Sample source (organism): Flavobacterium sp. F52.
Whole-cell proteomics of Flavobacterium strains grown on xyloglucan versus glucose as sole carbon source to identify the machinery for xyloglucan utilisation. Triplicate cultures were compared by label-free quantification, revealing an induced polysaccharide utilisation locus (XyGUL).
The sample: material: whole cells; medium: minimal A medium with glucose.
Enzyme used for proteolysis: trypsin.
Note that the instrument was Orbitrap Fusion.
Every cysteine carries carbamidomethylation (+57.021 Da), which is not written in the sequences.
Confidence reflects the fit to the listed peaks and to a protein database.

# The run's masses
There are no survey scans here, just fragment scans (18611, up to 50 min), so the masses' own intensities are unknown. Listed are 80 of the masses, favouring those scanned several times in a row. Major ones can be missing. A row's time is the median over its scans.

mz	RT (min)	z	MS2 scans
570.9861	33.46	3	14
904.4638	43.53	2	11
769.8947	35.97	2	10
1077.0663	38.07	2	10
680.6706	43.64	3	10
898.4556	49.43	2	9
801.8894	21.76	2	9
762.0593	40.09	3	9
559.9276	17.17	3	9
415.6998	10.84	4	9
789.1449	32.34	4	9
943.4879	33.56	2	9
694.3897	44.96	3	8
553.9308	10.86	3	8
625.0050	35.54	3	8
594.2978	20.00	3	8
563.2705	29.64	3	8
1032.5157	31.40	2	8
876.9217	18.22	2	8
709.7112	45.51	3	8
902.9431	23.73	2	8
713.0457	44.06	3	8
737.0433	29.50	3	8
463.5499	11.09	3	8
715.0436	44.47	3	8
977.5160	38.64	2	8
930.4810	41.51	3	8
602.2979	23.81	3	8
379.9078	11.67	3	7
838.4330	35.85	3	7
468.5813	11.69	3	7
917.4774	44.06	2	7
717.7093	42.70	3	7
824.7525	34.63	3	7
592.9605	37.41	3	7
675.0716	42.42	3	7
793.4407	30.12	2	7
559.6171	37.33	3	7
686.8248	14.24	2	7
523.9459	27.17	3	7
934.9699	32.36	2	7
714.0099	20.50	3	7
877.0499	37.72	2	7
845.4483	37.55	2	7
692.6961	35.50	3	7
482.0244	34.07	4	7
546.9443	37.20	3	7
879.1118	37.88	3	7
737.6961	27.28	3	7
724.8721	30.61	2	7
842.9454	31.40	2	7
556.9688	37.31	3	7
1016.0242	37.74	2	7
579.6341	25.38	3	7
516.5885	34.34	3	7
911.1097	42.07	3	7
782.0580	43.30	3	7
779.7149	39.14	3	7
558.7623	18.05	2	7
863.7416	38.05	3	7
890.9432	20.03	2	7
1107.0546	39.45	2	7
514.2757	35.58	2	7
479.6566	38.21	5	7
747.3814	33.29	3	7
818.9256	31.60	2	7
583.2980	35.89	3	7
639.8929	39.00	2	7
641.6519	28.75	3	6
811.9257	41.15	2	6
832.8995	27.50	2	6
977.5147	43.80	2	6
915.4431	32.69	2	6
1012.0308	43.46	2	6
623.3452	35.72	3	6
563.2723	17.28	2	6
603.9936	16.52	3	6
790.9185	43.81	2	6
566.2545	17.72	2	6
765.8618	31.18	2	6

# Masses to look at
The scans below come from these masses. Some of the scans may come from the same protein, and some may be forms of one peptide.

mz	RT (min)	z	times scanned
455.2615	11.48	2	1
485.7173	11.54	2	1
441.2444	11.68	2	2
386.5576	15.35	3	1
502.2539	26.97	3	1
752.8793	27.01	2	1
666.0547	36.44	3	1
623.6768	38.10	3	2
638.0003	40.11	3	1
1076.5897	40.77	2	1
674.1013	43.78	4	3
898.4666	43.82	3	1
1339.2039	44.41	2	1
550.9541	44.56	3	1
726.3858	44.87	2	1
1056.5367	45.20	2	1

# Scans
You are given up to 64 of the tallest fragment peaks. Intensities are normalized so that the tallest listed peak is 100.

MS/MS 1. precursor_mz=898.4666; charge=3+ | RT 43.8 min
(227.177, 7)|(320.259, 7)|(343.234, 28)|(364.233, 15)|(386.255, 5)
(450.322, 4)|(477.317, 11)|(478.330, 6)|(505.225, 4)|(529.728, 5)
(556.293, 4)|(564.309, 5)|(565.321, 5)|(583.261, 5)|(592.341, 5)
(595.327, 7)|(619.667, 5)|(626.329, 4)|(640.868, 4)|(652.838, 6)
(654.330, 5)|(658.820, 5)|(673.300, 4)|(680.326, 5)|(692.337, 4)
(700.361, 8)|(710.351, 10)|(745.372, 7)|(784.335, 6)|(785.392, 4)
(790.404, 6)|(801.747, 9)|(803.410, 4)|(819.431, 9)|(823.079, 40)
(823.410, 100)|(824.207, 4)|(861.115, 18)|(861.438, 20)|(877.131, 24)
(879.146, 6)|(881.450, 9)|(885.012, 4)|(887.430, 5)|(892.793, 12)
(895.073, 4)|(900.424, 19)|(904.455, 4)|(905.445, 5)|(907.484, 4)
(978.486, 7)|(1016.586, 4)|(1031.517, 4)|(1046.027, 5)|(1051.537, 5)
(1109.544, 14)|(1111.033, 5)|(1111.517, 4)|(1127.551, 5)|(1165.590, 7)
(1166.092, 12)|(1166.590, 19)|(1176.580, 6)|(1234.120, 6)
Marked peaks: [(343.23, "y3"), (819.43, "y7"), (595.33, "y10 2+"), (652.84, "y11 2+"), (710.35, "y12 2+"), (904.46, "y15 2+"), (1051.54, "y17 2+"), (1165.59, "y19 2+"), (1234.12, "y20 2+"), (823.08, "y20 3+"), (227.18, "b2"), (364.23, "b3"), (477.32, "b4"), (592.34, "b5"), (564.31, "b9 2+"), (881.45, "b14 2+"), (700.36, "y6-H2O"), (877.13, "precursor-CH4SO 3+"), (892.79, "precursor-NH3 3+"), (823.41, "y20 3+ isotope"), (1166.09, "y19 2+ isotope"), (1166.59, "y19 2+ 2nd isotope")]
Interpretation: ILHIDFFQLFDDKEITM[Oxidation]EVPVK (0.99)
From: Large ribosomal subunit protein bL25 (rplY, A0A444W231, Flavobacterium anhuiense)

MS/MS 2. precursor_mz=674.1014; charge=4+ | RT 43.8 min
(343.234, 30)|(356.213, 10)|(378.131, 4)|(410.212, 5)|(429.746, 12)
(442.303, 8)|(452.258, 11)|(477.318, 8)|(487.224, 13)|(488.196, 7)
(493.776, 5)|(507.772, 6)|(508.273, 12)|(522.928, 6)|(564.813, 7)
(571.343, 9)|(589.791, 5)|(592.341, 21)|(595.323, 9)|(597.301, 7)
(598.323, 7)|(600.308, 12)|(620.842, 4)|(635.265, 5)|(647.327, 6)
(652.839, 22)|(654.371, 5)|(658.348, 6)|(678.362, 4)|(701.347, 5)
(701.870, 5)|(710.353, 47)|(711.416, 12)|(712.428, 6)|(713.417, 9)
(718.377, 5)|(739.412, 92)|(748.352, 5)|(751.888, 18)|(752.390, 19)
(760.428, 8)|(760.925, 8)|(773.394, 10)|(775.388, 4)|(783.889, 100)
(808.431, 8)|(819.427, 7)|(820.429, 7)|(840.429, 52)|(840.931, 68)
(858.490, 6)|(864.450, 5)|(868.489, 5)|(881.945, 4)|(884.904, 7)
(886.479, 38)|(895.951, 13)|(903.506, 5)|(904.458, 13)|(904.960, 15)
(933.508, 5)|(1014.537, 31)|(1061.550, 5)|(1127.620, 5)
Same neutral mass as scan 1, in a different charge state and at about the same time. Shared peaks include that scan's b4, b5, y3, y7, y10 2+, y11 2+, y12 2+ and y15 2+.
Marked peaks: [(343.23, "y3"), (442.30, "y4"), (571.34, "y5"), (718.38, "y6"), (819.43, "y7"), (410.21, "y7 2+"), (1061.55, "y9"), (595.32, "y10 2+"), (652.84, "y11 2+"), (710.35, "y12 2+"), (783.89, "y13 2+"), (522.93, "y13 3+"), (840.43, "y14 2+"), (904.46, "y15 2+"), (701.35, "y17 3+"), (477.32, "b4"), (592.34, "b5"), (739.41, "b6"), (886.48, "b7"), (1014.54, "b8"), (507.77, "b8 2+"), (1127.62, "b9"), (620.84, "y11-CH4SO 2+"), (751.89, "y13-CH4SO 2+"), (808.43, "y14-CH4SO 2+"), (895.95, "y15-NH3 2+"), (711.42, "a6"), (858.49, "a7"), (378.13, "internal-FDD"), (488.20, "internal-DDKE"), (752.39, "y13-CH4SO 2+ isotope"), (820.43, "y7 isotope"), (840.93, "y14 2+ isotope"), (904.96, "y15 2+ isotope")]
Interpretation: ILHIDFFQLFDDKEITM[Oxidation]EVPVK (0.99)
From: Large ribosomal subunit protein bL25 (rplY, A0A444W231, Flavobacterium anhuiense)

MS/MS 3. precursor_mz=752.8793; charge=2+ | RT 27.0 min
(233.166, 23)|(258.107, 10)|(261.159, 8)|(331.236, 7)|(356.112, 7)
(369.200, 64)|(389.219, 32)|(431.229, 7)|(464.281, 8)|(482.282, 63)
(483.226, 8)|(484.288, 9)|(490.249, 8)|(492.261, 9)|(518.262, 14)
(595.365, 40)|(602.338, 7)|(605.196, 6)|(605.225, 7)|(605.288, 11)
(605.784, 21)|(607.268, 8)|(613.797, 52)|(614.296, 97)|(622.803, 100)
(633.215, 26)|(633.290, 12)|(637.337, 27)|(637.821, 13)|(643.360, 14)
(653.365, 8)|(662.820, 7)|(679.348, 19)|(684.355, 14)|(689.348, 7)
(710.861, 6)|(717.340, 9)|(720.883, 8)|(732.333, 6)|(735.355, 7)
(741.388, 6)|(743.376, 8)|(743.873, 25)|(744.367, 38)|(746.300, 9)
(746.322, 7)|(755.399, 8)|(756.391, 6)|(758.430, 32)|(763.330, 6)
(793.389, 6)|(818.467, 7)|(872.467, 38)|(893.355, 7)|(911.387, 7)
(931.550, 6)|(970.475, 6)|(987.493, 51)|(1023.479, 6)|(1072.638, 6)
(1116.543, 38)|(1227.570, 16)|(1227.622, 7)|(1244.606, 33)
Marked peaks: [(369.20, "y3"), (482.28, "y4"), (595.37, "y5"), (758.43, "y6"), (872.47, "y7"), (1244.61, "y10"), (622.80, "y10 2+"), (679.35, "y11 2+"), (261.16, "b2"), (633.29, "b5"), (1023.48, "b8"), (1227.57, "y10-NH3"), (613.80, "y10-H2O 2+"), (614.30, "y10-NH3 2+"), (893.36, "b7-NH3"), (233.17, "a2"), (605.29, "a5"), (743.87, "precursor-H2O 2+"), (744.37, "precursor-NH3 2+")]
Interpretation: FIEENNYIIGHR (0.98)
From: DUF4249 domain-containing protein (SAMN02927916_0493, A0ABY0L763, Flavobacterium anhuiense)

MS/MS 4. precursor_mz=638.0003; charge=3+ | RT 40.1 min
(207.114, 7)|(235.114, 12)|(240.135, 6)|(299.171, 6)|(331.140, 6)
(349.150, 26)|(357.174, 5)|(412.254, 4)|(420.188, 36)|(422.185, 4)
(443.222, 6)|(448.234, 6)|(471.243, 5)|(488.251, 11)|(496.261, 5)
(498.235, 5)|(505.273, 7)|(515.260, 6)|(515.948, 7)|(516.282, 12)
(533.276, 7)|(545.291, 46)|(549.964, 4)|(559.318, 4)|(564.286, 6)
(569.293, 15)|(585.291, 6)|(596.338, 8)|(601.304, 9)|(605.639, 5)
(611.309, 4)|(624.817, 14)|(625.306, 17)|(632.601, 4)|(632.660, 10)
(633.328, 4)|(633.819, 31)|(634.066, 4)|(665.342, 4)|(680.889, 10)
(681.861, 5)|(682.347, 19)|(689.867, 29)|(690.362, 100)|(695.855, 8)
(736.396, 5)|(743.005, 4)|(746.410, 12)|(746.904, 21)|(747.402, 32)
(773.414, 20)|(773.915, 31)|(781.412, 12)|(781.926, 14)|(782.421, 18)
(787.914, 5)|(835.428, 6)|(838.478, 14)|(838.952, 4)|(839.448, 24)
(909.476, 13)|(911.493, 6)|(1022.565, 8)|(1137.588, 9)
Marked peaks: [(448.23, "y4"), (545.29, "y5"), (682.35, "y6"), (781.41, "y7"), (909.48, "y8"), (1022.57, "y9"), (1137.59, "y10"), (569.29, "y10 2+"), (633.82, "y11 2+"), (690.36, "y12 2+"), (746.90, "y13 2+"), (839.45, "y15 2+"), (349.15, "b3"), (420.19, "b4"), (533.28, "b5"), (782.42, "b14 2+"), (624.82, "y11-H2O 2+"), (625.31, "y11-NH3 2+"), (681.86, "y12-NH3 2+"), (773.92, "y14-NH3 2+"), (331.14, "b3-H2O"), (515.26, "b5-H2O"), (773.41, "b14-H2O 2+"), (207.11, "a2"), (505.27, "a5"), (299.17, "internal-NAI"), (357.17, "internal-DIQ"), (412.25, "internal-NAIL"), (471.24, "internal-ILQ[Deamidated]D"), (747.40, "y13 2+ isotope")]
Interpretation: SFNAILQ[Deamidated]DIQVHPVSDK (0.55); SFNAILQDIQVHPVSDK at M+1 (0.45)
Either deamidation, or the instrument picked a heavier isotope.
From: Large ribosomal subunit protein bL25 (rplY, A0A444W231, Flavobacterium anhuiense)

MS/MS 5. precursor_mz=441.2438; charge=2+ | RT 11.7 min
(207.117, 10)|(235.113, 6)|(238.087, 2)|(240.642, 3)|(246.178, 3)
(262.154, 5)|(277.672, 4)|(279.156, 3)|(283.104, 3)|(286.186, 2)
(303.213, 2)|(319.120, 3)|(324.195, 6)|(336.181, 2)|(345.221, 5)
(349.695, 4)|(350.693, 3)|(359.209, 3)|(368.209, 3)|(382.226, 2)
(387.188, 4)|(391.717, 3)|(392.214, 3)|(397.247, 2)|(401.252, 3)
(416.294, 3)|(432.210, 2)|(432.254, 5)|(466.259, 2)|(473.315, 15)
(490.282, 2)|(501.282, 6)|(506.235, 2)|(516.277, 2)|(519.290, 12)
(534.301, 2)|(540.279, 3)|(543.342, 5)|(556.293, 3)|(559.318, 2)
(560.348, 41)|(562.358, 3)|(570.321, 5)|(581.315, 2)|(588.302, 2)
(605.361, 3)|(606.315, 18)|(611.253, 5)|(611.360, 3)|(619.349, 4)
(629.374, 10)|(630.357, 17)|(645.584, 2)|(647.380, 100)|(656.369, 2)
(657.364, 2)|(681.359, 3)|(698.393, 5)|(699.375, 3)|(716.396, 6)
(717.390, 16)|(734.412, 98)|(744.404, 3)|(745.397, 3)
Marked peaks: [(303.21, "y2"), (416.29, "y3"), (473.32, "y4"), (560.35, "y5"), (647.38, "y6"), (324.20, "y6 2+"), (734.41, "y7"), (286.19, "y2-NH3"), (629.37, "y6-H2O"), (630.36, "y6-NH3"), (716.40, "y7-H2O"), (717.39, "y7-NH3"), (319.12, "internal-SSSG")]
Interpretation: FSSSGLRK (0.99)
From: Glycerol-3-phosphate cytidylyltransferase (tagD, A0AAC9D322, Flavobacterium anhuiense)

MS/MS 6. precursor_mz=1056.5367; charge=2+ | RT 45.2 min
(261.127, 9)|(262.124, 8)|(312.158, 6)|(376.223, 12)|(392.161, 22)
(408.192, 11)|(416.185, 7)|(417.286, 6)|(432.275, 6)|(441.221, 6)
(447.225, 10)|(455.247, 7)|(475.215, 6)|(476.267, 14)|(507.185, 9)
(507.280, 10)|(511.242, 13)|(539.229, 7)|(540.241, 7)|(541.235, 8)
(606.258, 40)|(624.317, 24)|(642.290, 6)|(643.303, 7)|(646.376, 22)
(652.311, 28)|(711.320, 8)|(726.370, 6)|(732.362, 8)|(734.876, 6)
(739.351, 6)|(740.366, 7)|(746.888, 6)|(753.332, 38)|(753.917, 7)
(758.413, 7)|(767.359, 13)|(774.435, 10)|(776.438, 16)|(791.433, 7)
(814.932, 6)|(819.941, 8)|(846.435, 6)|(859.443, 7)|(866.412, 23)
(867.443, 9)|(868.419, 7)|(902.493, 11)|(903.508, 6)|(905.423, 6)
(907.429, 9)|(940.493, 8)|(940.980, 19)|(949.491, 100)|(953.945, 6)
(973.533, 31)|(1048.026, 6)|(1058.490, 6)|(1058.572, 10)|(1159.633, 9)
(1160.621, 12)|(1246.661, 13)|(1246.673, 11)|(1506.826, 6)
Marked peaks: [(476.27, "y4"), (646.38, "y6"), (774.44, "y7"), (902.49, "y8"), (973.53, "y9"), (1159.63, "y11"), (1246.66, "y12"), (1506.83, "y14"), (753.92, "y14 2+"), (949.49, "y17 2+"), (312.16, "b3"), (475.22, "b4"), (606.26, "b5"), (753.33, "b6"), (866.41, "b7"), (940.49, "y17-H2O 2+"), (940.98, "y17-NH3 2+"), (447.23, "a4"), (1048.03, "precursor-NH3 2+"), (392.16, "internal-PYM"), (539.23, "internal-PYMF"), (739.35, "internal-PYMFIS")]
Interpretation: DVPYMFISSVAQQGLTDLK (0.99)
From: GTPase Obg (obg, A0A444VWI2, Flavobacterium anhuiense)

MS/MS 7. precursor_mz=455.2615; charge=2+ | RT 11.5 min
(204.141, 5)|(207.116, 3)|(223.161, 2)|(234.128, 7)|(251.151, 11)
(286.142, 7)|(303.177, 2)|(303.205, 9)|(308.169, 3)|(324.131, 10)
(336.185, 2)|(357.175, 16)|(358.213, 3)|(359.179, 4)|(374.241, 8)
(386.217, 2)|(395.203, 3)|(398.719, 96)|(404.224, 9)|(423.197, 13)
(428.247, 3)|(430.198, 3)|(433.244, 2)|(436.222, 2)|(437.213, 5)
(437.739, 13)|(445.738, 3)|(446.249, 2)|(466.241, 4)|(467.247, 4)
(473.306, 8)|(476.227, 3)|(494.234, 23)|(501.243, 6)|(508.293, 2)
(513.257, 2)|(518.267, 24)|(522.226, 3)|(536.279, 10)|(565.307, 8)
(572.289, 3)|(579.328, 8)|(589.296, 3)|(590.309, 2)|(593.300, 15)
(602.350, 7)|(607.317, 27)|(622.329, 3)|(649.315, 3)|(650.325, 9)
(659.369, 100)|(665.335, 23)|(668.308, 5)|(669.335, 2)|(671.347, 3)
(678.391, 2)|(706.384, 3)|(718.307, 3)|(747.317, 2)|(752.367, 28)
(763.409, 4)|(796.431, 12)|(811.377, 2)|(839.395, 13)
Marked peaks: [(303.21, "y3"), (374.24, "y4"), (473.31, "y5"), (602.35, "y6"), (659.37, "y7"), (796.43, "y8"), (398.72, "y8 2+"), (251.15, "b2"), (308.17, "b3"), (437.21, "b4"), (536.28, "b5"), (607.32, "b6"), (706.38, "b7"), (763.41, "b8"), (518.27, "b5-H2O"), (579.33, "a6"), (678.39, "a7"), (446.25, "precursor-H2O 2+"), (324.13, "internal-HGE"), (357.18, "internal-GEVA"), (423.20, "internal-HGEV")]
Interpretation: IHGEVAVGK (0.99)
From: Integral membrane protein CcmA involved in cell shape determination (NU08_0648, A0A444W2G8, Flavobacterium anhuiense)

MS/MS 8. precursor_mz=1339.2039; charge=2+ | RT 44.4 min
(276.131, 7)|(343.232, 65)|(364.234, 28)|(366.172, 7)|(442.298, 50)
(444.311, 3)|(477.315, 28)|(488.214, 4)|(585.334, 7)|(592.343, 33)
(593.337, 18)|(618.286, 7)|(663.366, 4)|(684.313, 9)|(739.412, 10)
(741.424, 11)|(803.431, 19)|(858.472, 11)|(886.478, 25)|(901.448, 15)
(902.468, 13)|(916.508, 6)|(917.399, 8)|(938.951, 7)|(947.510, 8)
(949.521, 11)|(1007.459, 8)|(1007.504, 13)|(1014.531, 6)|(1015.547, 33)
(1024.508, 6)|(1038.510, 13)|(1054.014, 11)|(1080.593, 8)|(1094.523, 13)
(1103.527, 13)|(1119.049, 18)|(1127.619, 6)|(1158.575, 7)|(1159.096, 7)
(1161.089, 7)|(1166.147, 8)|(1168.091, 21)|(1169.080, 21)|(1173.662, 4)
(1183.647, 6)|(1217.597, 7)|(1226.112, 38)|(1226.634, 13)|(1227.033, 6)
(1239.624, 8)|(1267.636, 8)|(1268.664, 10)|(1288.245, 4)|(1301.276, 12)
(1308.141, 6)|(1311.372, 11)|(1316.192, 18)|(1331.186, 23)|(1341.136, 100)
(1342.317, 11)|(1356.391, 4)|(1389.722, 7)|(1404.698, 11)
Relative to scan 2, this peptide measures about 15.98 Da lighter. The peaks in common include scan 2's b4, b5, b6, b7, b8, b9, y3 and y4. Shifted by that mass: scan 2's y7 to 803.43.
Marked peaks: [(343.23, "y3"), (442.30, "y4"), (803.43, "y7"), (916.51, "y8"), (1173.66, "y10"), (1226.11, "y20 2+"), (364.23, "b3"), (477.32, "b4"), (592.34, "b5"), (739.41, "b6"), (886.48, "b7"), (1014.53, "b8"), (1127.62, "b9"), (1389.72, "b11"), (1054.01, "b17 2+"), (1168.09, "b19 2+"), (1217.60, "y20-NH3 2+"), (1159.10, "b19-H2O 2+")]
Interpretation: ILHIDFFQLFDDKEITMEVPVK (0.99)
From: Large ribosomal subunit protein bL25 (rplY, A0A444W231, Flavobacterium anhuiense)

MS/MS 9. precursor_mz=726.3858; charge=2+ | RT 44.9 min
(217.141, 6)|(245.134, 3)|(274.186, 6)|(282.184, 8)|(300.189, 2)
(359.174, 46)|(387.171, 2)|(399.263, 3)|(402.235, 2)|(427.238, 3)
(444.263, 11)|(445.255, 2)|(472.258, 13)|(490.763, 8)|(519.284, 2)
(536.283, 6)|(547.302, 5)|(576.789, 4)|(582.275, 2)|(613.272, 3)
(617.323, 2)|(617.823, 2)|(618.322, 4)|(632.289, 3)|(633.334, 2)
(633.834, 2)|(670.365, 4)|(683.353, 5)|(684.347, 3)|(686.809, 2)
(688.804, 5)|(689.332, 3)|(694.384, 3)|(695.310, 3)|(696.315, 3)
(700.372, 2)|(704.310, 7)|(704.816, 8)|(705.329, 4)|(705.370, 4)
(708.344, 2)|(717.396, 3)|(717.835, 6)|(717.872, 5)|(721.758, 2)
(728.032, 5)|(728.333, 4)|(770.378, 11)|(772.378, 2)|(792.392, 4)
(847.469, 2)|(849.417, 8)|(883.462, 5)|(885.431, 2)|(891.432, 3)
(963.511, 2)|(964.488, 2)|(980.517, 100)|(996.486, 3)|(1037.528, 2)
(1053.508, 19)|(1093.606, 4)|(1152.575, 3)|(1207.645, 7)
Marked peaks: [(274.19, "y2"), (536.28, "y4"), (683.35, "y5"), (770.38, "y6"), (883.46, "y7"), (980.52, "y8"), (490.76, "y8 2+"), (1093.61, "y9"), (547.30, "y9 2+"), (1207.65, "y10"), (245.13, "b2"), (359.17, "b3"), (472.26, "b4"), (217.14, "a2"), (444.26, "a4"), (717.40, "precursor-H2O 2+"), (717.87, "precursor-NH3 2+")]
Interpretation: LMNLPISFFDVR (0.99)
From: Peptidase domain-containing ABC transporter (EH230_08570, A0A437UBC3, Flavobacterium columnare)

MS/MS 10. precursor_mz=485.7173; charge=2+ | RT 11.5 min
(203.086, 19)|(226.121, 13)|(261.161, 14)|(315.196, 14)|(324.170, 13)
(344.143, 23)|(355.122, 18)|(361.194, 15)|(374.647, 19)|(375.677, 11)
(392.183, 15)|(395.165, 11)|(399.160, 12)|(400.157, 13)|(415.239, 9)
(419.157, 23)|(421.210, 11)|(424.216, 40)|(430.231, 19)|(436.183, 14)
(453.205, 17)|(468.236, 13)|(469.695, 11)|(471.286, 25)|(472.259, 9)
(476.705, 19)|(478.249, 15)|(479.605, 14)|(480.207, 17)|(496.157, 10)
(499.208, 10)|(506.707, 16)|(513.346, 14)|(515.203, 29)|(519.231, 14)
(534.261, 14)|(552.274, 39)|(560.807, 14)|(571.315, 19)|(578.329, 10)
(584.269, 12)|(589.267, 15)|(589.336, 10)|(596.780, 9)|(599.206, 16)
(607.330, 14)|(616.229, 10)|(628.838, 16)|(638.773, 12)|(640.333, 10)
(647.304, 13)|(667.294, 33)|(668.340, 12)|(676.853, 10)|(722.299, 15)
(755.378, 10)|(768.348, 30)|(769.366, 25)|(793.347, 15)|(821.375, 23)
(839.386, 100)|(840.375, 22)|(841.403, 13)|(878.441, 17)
Marked peaks: [(424.22, "y3"), (552.27, "y4"), (667.29, "y5"), (768.35, "y6"), (839.39, "y7"), (203.09, "b2"), (419.16, "b4"), (534.26, "y4-H2O"), (821.38, "y7-H2O")]
Interpretation: MATDQYNK (0.99)

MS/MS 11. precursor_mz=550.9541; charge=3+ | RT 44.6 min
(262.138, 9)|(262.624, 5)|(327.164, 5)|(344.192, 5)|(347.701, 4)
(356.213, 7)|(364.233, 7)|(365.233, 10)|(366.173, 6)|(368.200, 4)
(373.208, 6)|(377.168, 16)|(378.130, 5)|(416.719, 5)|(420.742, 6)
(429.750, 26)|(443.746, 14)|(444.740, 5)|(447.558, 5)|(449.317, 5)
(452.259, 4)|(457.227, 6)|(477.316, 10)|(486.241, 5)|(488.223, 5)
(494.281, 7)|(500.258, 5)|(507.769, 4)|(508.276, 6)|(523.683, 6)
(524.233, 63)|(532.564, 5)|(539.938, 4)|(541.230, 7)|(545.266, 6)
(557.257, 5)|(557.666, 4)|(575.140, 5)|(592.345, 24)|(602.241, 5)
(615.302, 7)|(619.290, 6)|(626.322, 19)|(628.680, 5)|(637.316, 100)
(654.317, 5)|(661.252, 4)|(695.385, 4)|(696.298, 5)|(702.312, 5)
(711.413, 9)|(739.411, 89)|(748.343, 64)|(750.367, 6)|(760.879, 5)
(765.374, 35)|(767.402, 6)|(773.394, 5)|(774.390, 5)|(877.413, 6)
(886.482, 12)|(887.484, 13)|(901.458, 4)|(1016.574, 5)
Relative to scan 8, the neutral mass is about 1026.55 Da lighter. Recurring here: scan 8's b3, b4, b5, b6 and b7.
Marked peaks: [(262.14, "y2"), (377.17, "y3"), (524.23, "y4"), (262.62, "y4 2+"), (637.32, "y5"), (765.37, "y6"), (364.23, "b3"), (477.32, "b4"), (592.35, "b5"), (739.41, "b6"), (886.48, "b7"), (443.75, "b7 2+"), (507.77, "b8 2+"), (748.34, "y6-NH3"), (760.88, "y12-NH3 2+"), (711.41, "a6"), (366.17, "internal-HID"), (378.13, "internal-FDD")]
Interpretation: ILHIDFFQLFDDK (0.99)
From: Large ribosomal subunit protein bL25 (rplY, A0A444W231, Flavobacterium anhuiense)

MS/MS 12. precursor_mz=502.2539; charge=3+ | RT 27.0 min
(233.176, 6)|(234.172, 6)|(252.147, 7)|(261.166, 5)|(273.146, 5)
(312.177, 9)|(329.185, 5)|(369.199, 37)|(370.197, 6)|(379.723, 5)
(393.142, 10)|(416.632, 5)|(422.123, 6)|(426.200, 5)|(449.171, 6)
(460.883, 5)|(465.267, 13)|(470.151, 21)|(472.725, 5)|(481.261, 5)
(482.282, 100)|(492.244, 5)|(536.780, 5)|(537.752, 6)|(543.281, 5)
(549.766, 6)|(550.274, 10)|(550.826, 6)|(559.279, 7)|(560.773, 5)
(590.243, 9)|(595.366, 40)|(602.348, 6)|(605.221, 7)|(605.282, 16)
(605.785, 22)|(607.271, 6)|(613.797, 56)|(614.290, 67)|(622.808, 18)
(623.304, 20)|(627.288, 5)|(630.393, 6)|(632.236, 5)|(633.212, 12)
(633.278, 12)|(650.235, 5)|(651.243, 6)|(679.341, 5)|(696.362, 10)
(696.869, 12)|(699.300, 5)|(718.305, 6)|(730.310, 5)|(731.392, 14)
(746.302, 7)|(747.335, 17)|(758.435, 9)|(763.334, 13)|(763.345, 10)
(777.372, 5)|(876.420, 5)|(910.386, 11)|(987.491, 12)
The same neutral mass as scan 3, in a different charge state and at about the same time. Shared peaks include that scan's b5, y3, y4, y5, y6, y10 2+ and y11 2+.
Marked peaks: [(312.18, "y2"), (369.20, "y3"), (482.28, "y4"), (595.37, "y5"), (758.44, "y6"), (379.72, "y6 2+"), (622.81, "y10 2+"), (679.34, "y11 2+"), (633.28, "b5"), (747.34, "b6"), (910.39, "b7"), (549.77, "y9-NH3 2+"), (613.80, "y10-H2O 2+"), (614.29, "y10-NH3 2+"), (730.31, "b6-NH3"), (623.30, "y10 2+ isotope")]
Interpretation: FIEENNYIIGHR (0.99)
From: DUF4249 domain-containing protein (SAMN02927916_0493, A0ABY0L763, Flavobacterium anhuiense)

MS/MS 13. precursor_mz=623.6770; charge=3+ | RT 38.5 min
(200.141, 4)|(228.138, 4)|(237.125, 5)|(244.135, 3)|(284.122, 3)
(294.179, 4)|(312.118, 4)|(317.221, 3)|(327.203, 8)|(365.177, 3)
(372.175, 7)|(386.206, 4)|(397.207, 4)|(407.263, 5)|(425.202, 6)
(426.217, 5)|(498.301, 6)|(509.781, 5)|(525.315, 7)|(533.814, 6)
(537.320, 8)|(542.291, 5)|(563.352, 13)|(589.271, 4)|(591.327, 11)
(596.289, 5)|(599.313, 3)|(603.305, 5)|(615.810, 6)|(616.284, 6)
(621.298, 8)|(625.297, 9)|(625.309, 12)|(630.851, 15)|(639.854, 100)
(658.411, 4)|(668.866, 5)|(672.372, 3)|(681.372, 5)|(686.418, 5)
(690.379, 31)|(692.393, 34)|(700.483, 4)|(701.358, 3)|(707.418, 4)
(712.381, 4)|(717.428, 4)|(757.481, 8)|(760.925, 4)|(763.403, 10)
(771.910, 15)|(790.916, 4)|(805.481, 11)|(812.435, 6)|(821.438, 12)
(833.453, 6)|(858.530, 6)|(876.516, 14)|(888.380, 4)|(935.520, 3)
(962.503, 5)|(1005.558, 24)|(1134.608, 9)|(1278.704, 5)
Marked peaks: [(317.22, "y3"), (658.41, "y6"), (757.48, "y7"), (858.53, "y8"), (498.30, "y9 2+"), (533.81, "y10 2+"), (591.33, "y11 2+"), (1278.70, "y12"), (639.85, "y12 2+"), (690.38, "y13 2+"), (771.91, "y14 2+"), (821.44, "y15 2+"), (228.14, "b2"), (327.20, "b3"), (712.38, "b13 2+"), (833.45, "b15 2+"), (630.85, "y12-H2O 2+"), (681.37, "y13-H2O 2+"), (763.40, "y14-NH3 2+"), (812.44, "y15-H2O 2+"), (200.14, "a2"), (284.12, "internal-PN[Deamidated]A"), (621.30, "internal-PN[Deamidated]AHTV")]
Interpretation: NLVYTPN[Deamidated]AHTVVIELGK (0.98)
From: Large ribosomal subunit protein bL25 (rplY, A0A444W231, Flavobacterium anhuiense)

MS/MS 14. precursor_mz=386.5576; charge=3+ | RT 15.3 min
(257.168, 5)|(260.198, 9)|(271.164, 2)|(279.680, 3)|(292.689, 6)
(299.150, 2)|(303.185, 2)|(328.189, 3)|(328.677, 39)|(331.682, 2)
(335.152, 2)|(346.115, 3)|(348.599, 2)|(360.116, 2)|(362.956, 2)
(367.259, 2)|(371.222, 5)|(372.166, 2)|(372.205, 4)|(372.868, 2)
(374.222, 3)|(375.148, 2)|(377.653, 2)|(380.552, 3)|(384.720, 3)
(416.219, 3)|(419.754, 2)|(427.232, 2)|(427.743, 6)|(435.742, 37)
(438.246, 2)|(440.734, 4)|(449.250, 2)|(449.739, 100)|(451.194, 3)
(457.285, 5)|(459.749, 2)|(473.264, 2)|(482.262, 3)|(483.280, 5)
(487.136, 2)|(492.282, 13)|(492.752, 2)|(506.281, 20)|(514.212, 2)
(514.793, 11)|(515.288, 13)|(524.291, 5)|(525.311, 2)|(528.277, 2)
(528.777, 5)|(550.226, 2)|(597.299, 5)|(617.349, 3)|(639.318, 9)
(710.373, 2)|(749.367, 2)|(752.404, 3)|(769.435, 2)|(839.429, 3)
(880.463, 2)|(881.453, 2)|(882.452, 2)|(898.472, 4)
Marked peaks: [(260.20, "y2"), (617.35, "y5"), (271.16, "b4 2+"), (328.68, "b5 2+"), (769.44, "b6"), (898.47, "b7"), (449.74, "b7 2+"), (506.28, "b8 2+"), (492.28, "y8-H2O 2+"), (524.29, "b4-NH3"), (639.32, "b5-NH3"), (752.40, "b6-NH3"), (880.46, "b7-H2O"), (881.45, "b7-NH3"), (440.73, "b7-H2O 2+"), (380.55, "precursor-H2O 3+"), (882.45, "b7-NH3 isotope")]
Interpretation: RRVEDIELK (0.95)

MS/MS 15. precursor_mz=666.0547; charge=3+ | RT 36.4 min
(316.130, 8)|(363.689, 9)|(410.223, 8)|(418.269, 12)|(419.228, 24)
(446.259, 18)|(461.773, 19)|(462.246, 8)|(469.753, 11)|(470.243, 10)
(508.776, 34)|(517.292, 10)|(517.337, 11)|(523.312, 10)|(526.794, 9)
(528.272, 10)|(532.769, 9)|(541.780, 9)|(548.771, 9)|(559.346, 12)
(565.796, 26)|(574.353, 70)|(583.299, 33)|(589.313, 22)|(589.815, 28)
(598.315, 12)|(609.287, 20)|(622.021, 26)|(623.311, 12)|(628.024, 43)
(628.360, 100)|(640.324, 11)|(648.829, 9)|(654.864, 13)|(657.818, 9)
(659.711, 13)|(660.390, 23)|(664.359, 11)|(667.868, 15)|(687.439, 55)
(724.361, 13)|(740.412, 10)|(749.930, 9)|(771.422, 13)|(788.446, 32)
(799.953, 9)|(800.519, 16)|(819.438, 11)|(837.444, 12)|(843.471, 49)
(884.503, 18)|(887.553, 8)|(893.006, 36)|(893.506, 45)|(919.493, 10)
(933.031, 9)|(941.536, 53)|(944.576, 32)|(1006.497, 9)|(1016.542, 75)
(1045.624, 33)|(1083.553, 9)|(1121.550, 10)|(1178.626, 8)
Marked peaks: no assignments
Interpretation: unknown
Seems to contain ions of: IPVSTTHTITGSIIGVGLTK/3 at m/z 665.72, with y4 418.27, y5 517.34, y6 574.35, y7 687.44, y8 800.52, b8 837.44, y9 887.55, y10 944.58, y11 1045.62

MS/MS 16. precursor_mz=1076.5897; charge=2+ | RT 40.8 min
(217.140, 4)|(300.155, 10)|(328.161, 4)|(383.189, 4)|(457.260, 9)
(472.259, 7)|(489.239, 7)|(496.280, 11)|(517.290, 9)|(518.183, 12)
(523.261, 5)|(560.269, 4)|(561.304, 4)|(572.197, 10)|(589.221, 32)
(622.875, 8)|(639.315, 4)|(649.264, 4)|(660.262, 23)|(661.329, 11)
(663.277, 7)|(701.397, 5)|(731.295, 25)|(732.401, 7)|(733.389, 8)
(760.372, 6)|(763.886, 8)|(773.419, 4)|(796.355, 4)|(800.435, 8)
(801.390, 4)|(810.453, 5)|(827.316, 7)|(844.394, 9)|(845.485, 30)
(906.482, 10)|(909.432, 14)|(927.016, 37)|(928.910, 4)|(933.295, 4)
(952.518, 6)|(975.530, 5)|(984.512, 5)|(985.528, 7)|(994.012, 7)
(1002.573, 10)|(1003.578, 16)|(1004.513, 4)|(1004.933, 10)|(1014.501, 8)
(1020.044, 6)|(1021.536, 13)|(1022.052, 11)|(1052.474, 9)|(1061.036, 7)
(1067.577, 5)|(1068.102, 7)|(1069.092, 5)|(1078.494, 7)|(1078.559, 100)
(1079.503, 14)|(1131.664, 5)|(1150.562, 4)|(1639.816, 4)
Marked peaks: [(1002.57, "y9"), (845.49, "y15 2+"), (927.02, "y16 2+"), (1020.04, "y18 2+"), (300.16, "b3"), (560.27, "b5"), (909.43, "b8"), (975.53, "y17-H2O 2+"), (1004.51, "b9-H2O"), (1067.58, "precursor-H2O 2+")]
Interpretation: IADYPFTTLKPNLGIVAYR (0.90)
From: GTPase Obg (obg, A0A444VWI2, Flavobacterium anhuiense)

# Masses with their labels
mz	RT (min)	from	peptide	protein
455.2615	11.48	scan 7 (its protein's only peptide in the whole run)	IHGEVAVGK	Integral membrane protein CcmA involved in cell shape determination (A0A444W2G8) (rests on one peptide)
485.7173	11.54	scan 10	MATDQYNK	-
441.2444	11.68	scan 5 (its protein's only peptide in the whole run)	FSSSGLRK	tagD (rests on one peptide)
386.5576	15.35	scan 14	RRVEDIELK	-
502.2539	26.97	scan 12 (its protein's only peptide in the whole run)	FIEENNYIIGHR	DUF4249 domain-containing protein (A0ABY0L763) (rests on one peptide)
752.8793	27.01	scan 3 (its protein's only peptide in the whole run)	FIEENNYIIGHR	DUF4249 domain-containing protein (A0ABY0L763) (rests on one peptide)
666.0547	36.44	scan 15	unlabelled	-
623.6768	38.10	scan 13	NLVYTPN[Deamidated]AHTVVIELGK	rplY
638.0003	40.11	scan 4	SFNAILQ[Deamidated]DIQVHPVSDK (uncertain)	rplY
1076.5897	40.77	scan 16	IADYPFTTLKPNLGIVAYR	obg
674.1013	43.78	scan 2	ILHIDFFQLFDDKEITM[Oxidation]EVPVK	rplY
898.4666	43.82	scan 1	ILHIDFFQLFDDKEITM[Oxidation]EVPVK	rplY
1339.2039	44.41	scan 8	ILHIDFFQLFDDKEITMEVPVK	rplY
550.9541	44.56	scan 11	ILHIDFFQLFDDK	rplY
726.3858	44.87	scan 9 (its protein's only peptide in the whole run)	LMNLPISFFDVR	Peptidase domain-containing ABC transporter (A0A437UBC3) (rests on one peptide)
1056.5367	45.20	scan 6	DVPYMFISSVAQQGLTDLK	obg

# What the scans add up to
- Scans 1, 2, 4, 8, 11 and 13: 4 peptides of Large ribosomal subunit protein bL25 (rplY, A0A444W231, Flavobacterium anhuiense). These scans cover residues 50-66 and 69-107 of its 203 residues.
- Scans 6 and 16: 2 peptides of GTPase Obg (obg, A0A444VWI2, Flavobacterium anhuiense). These scans cover residues 200-218 and 317-335 of its 344 residues.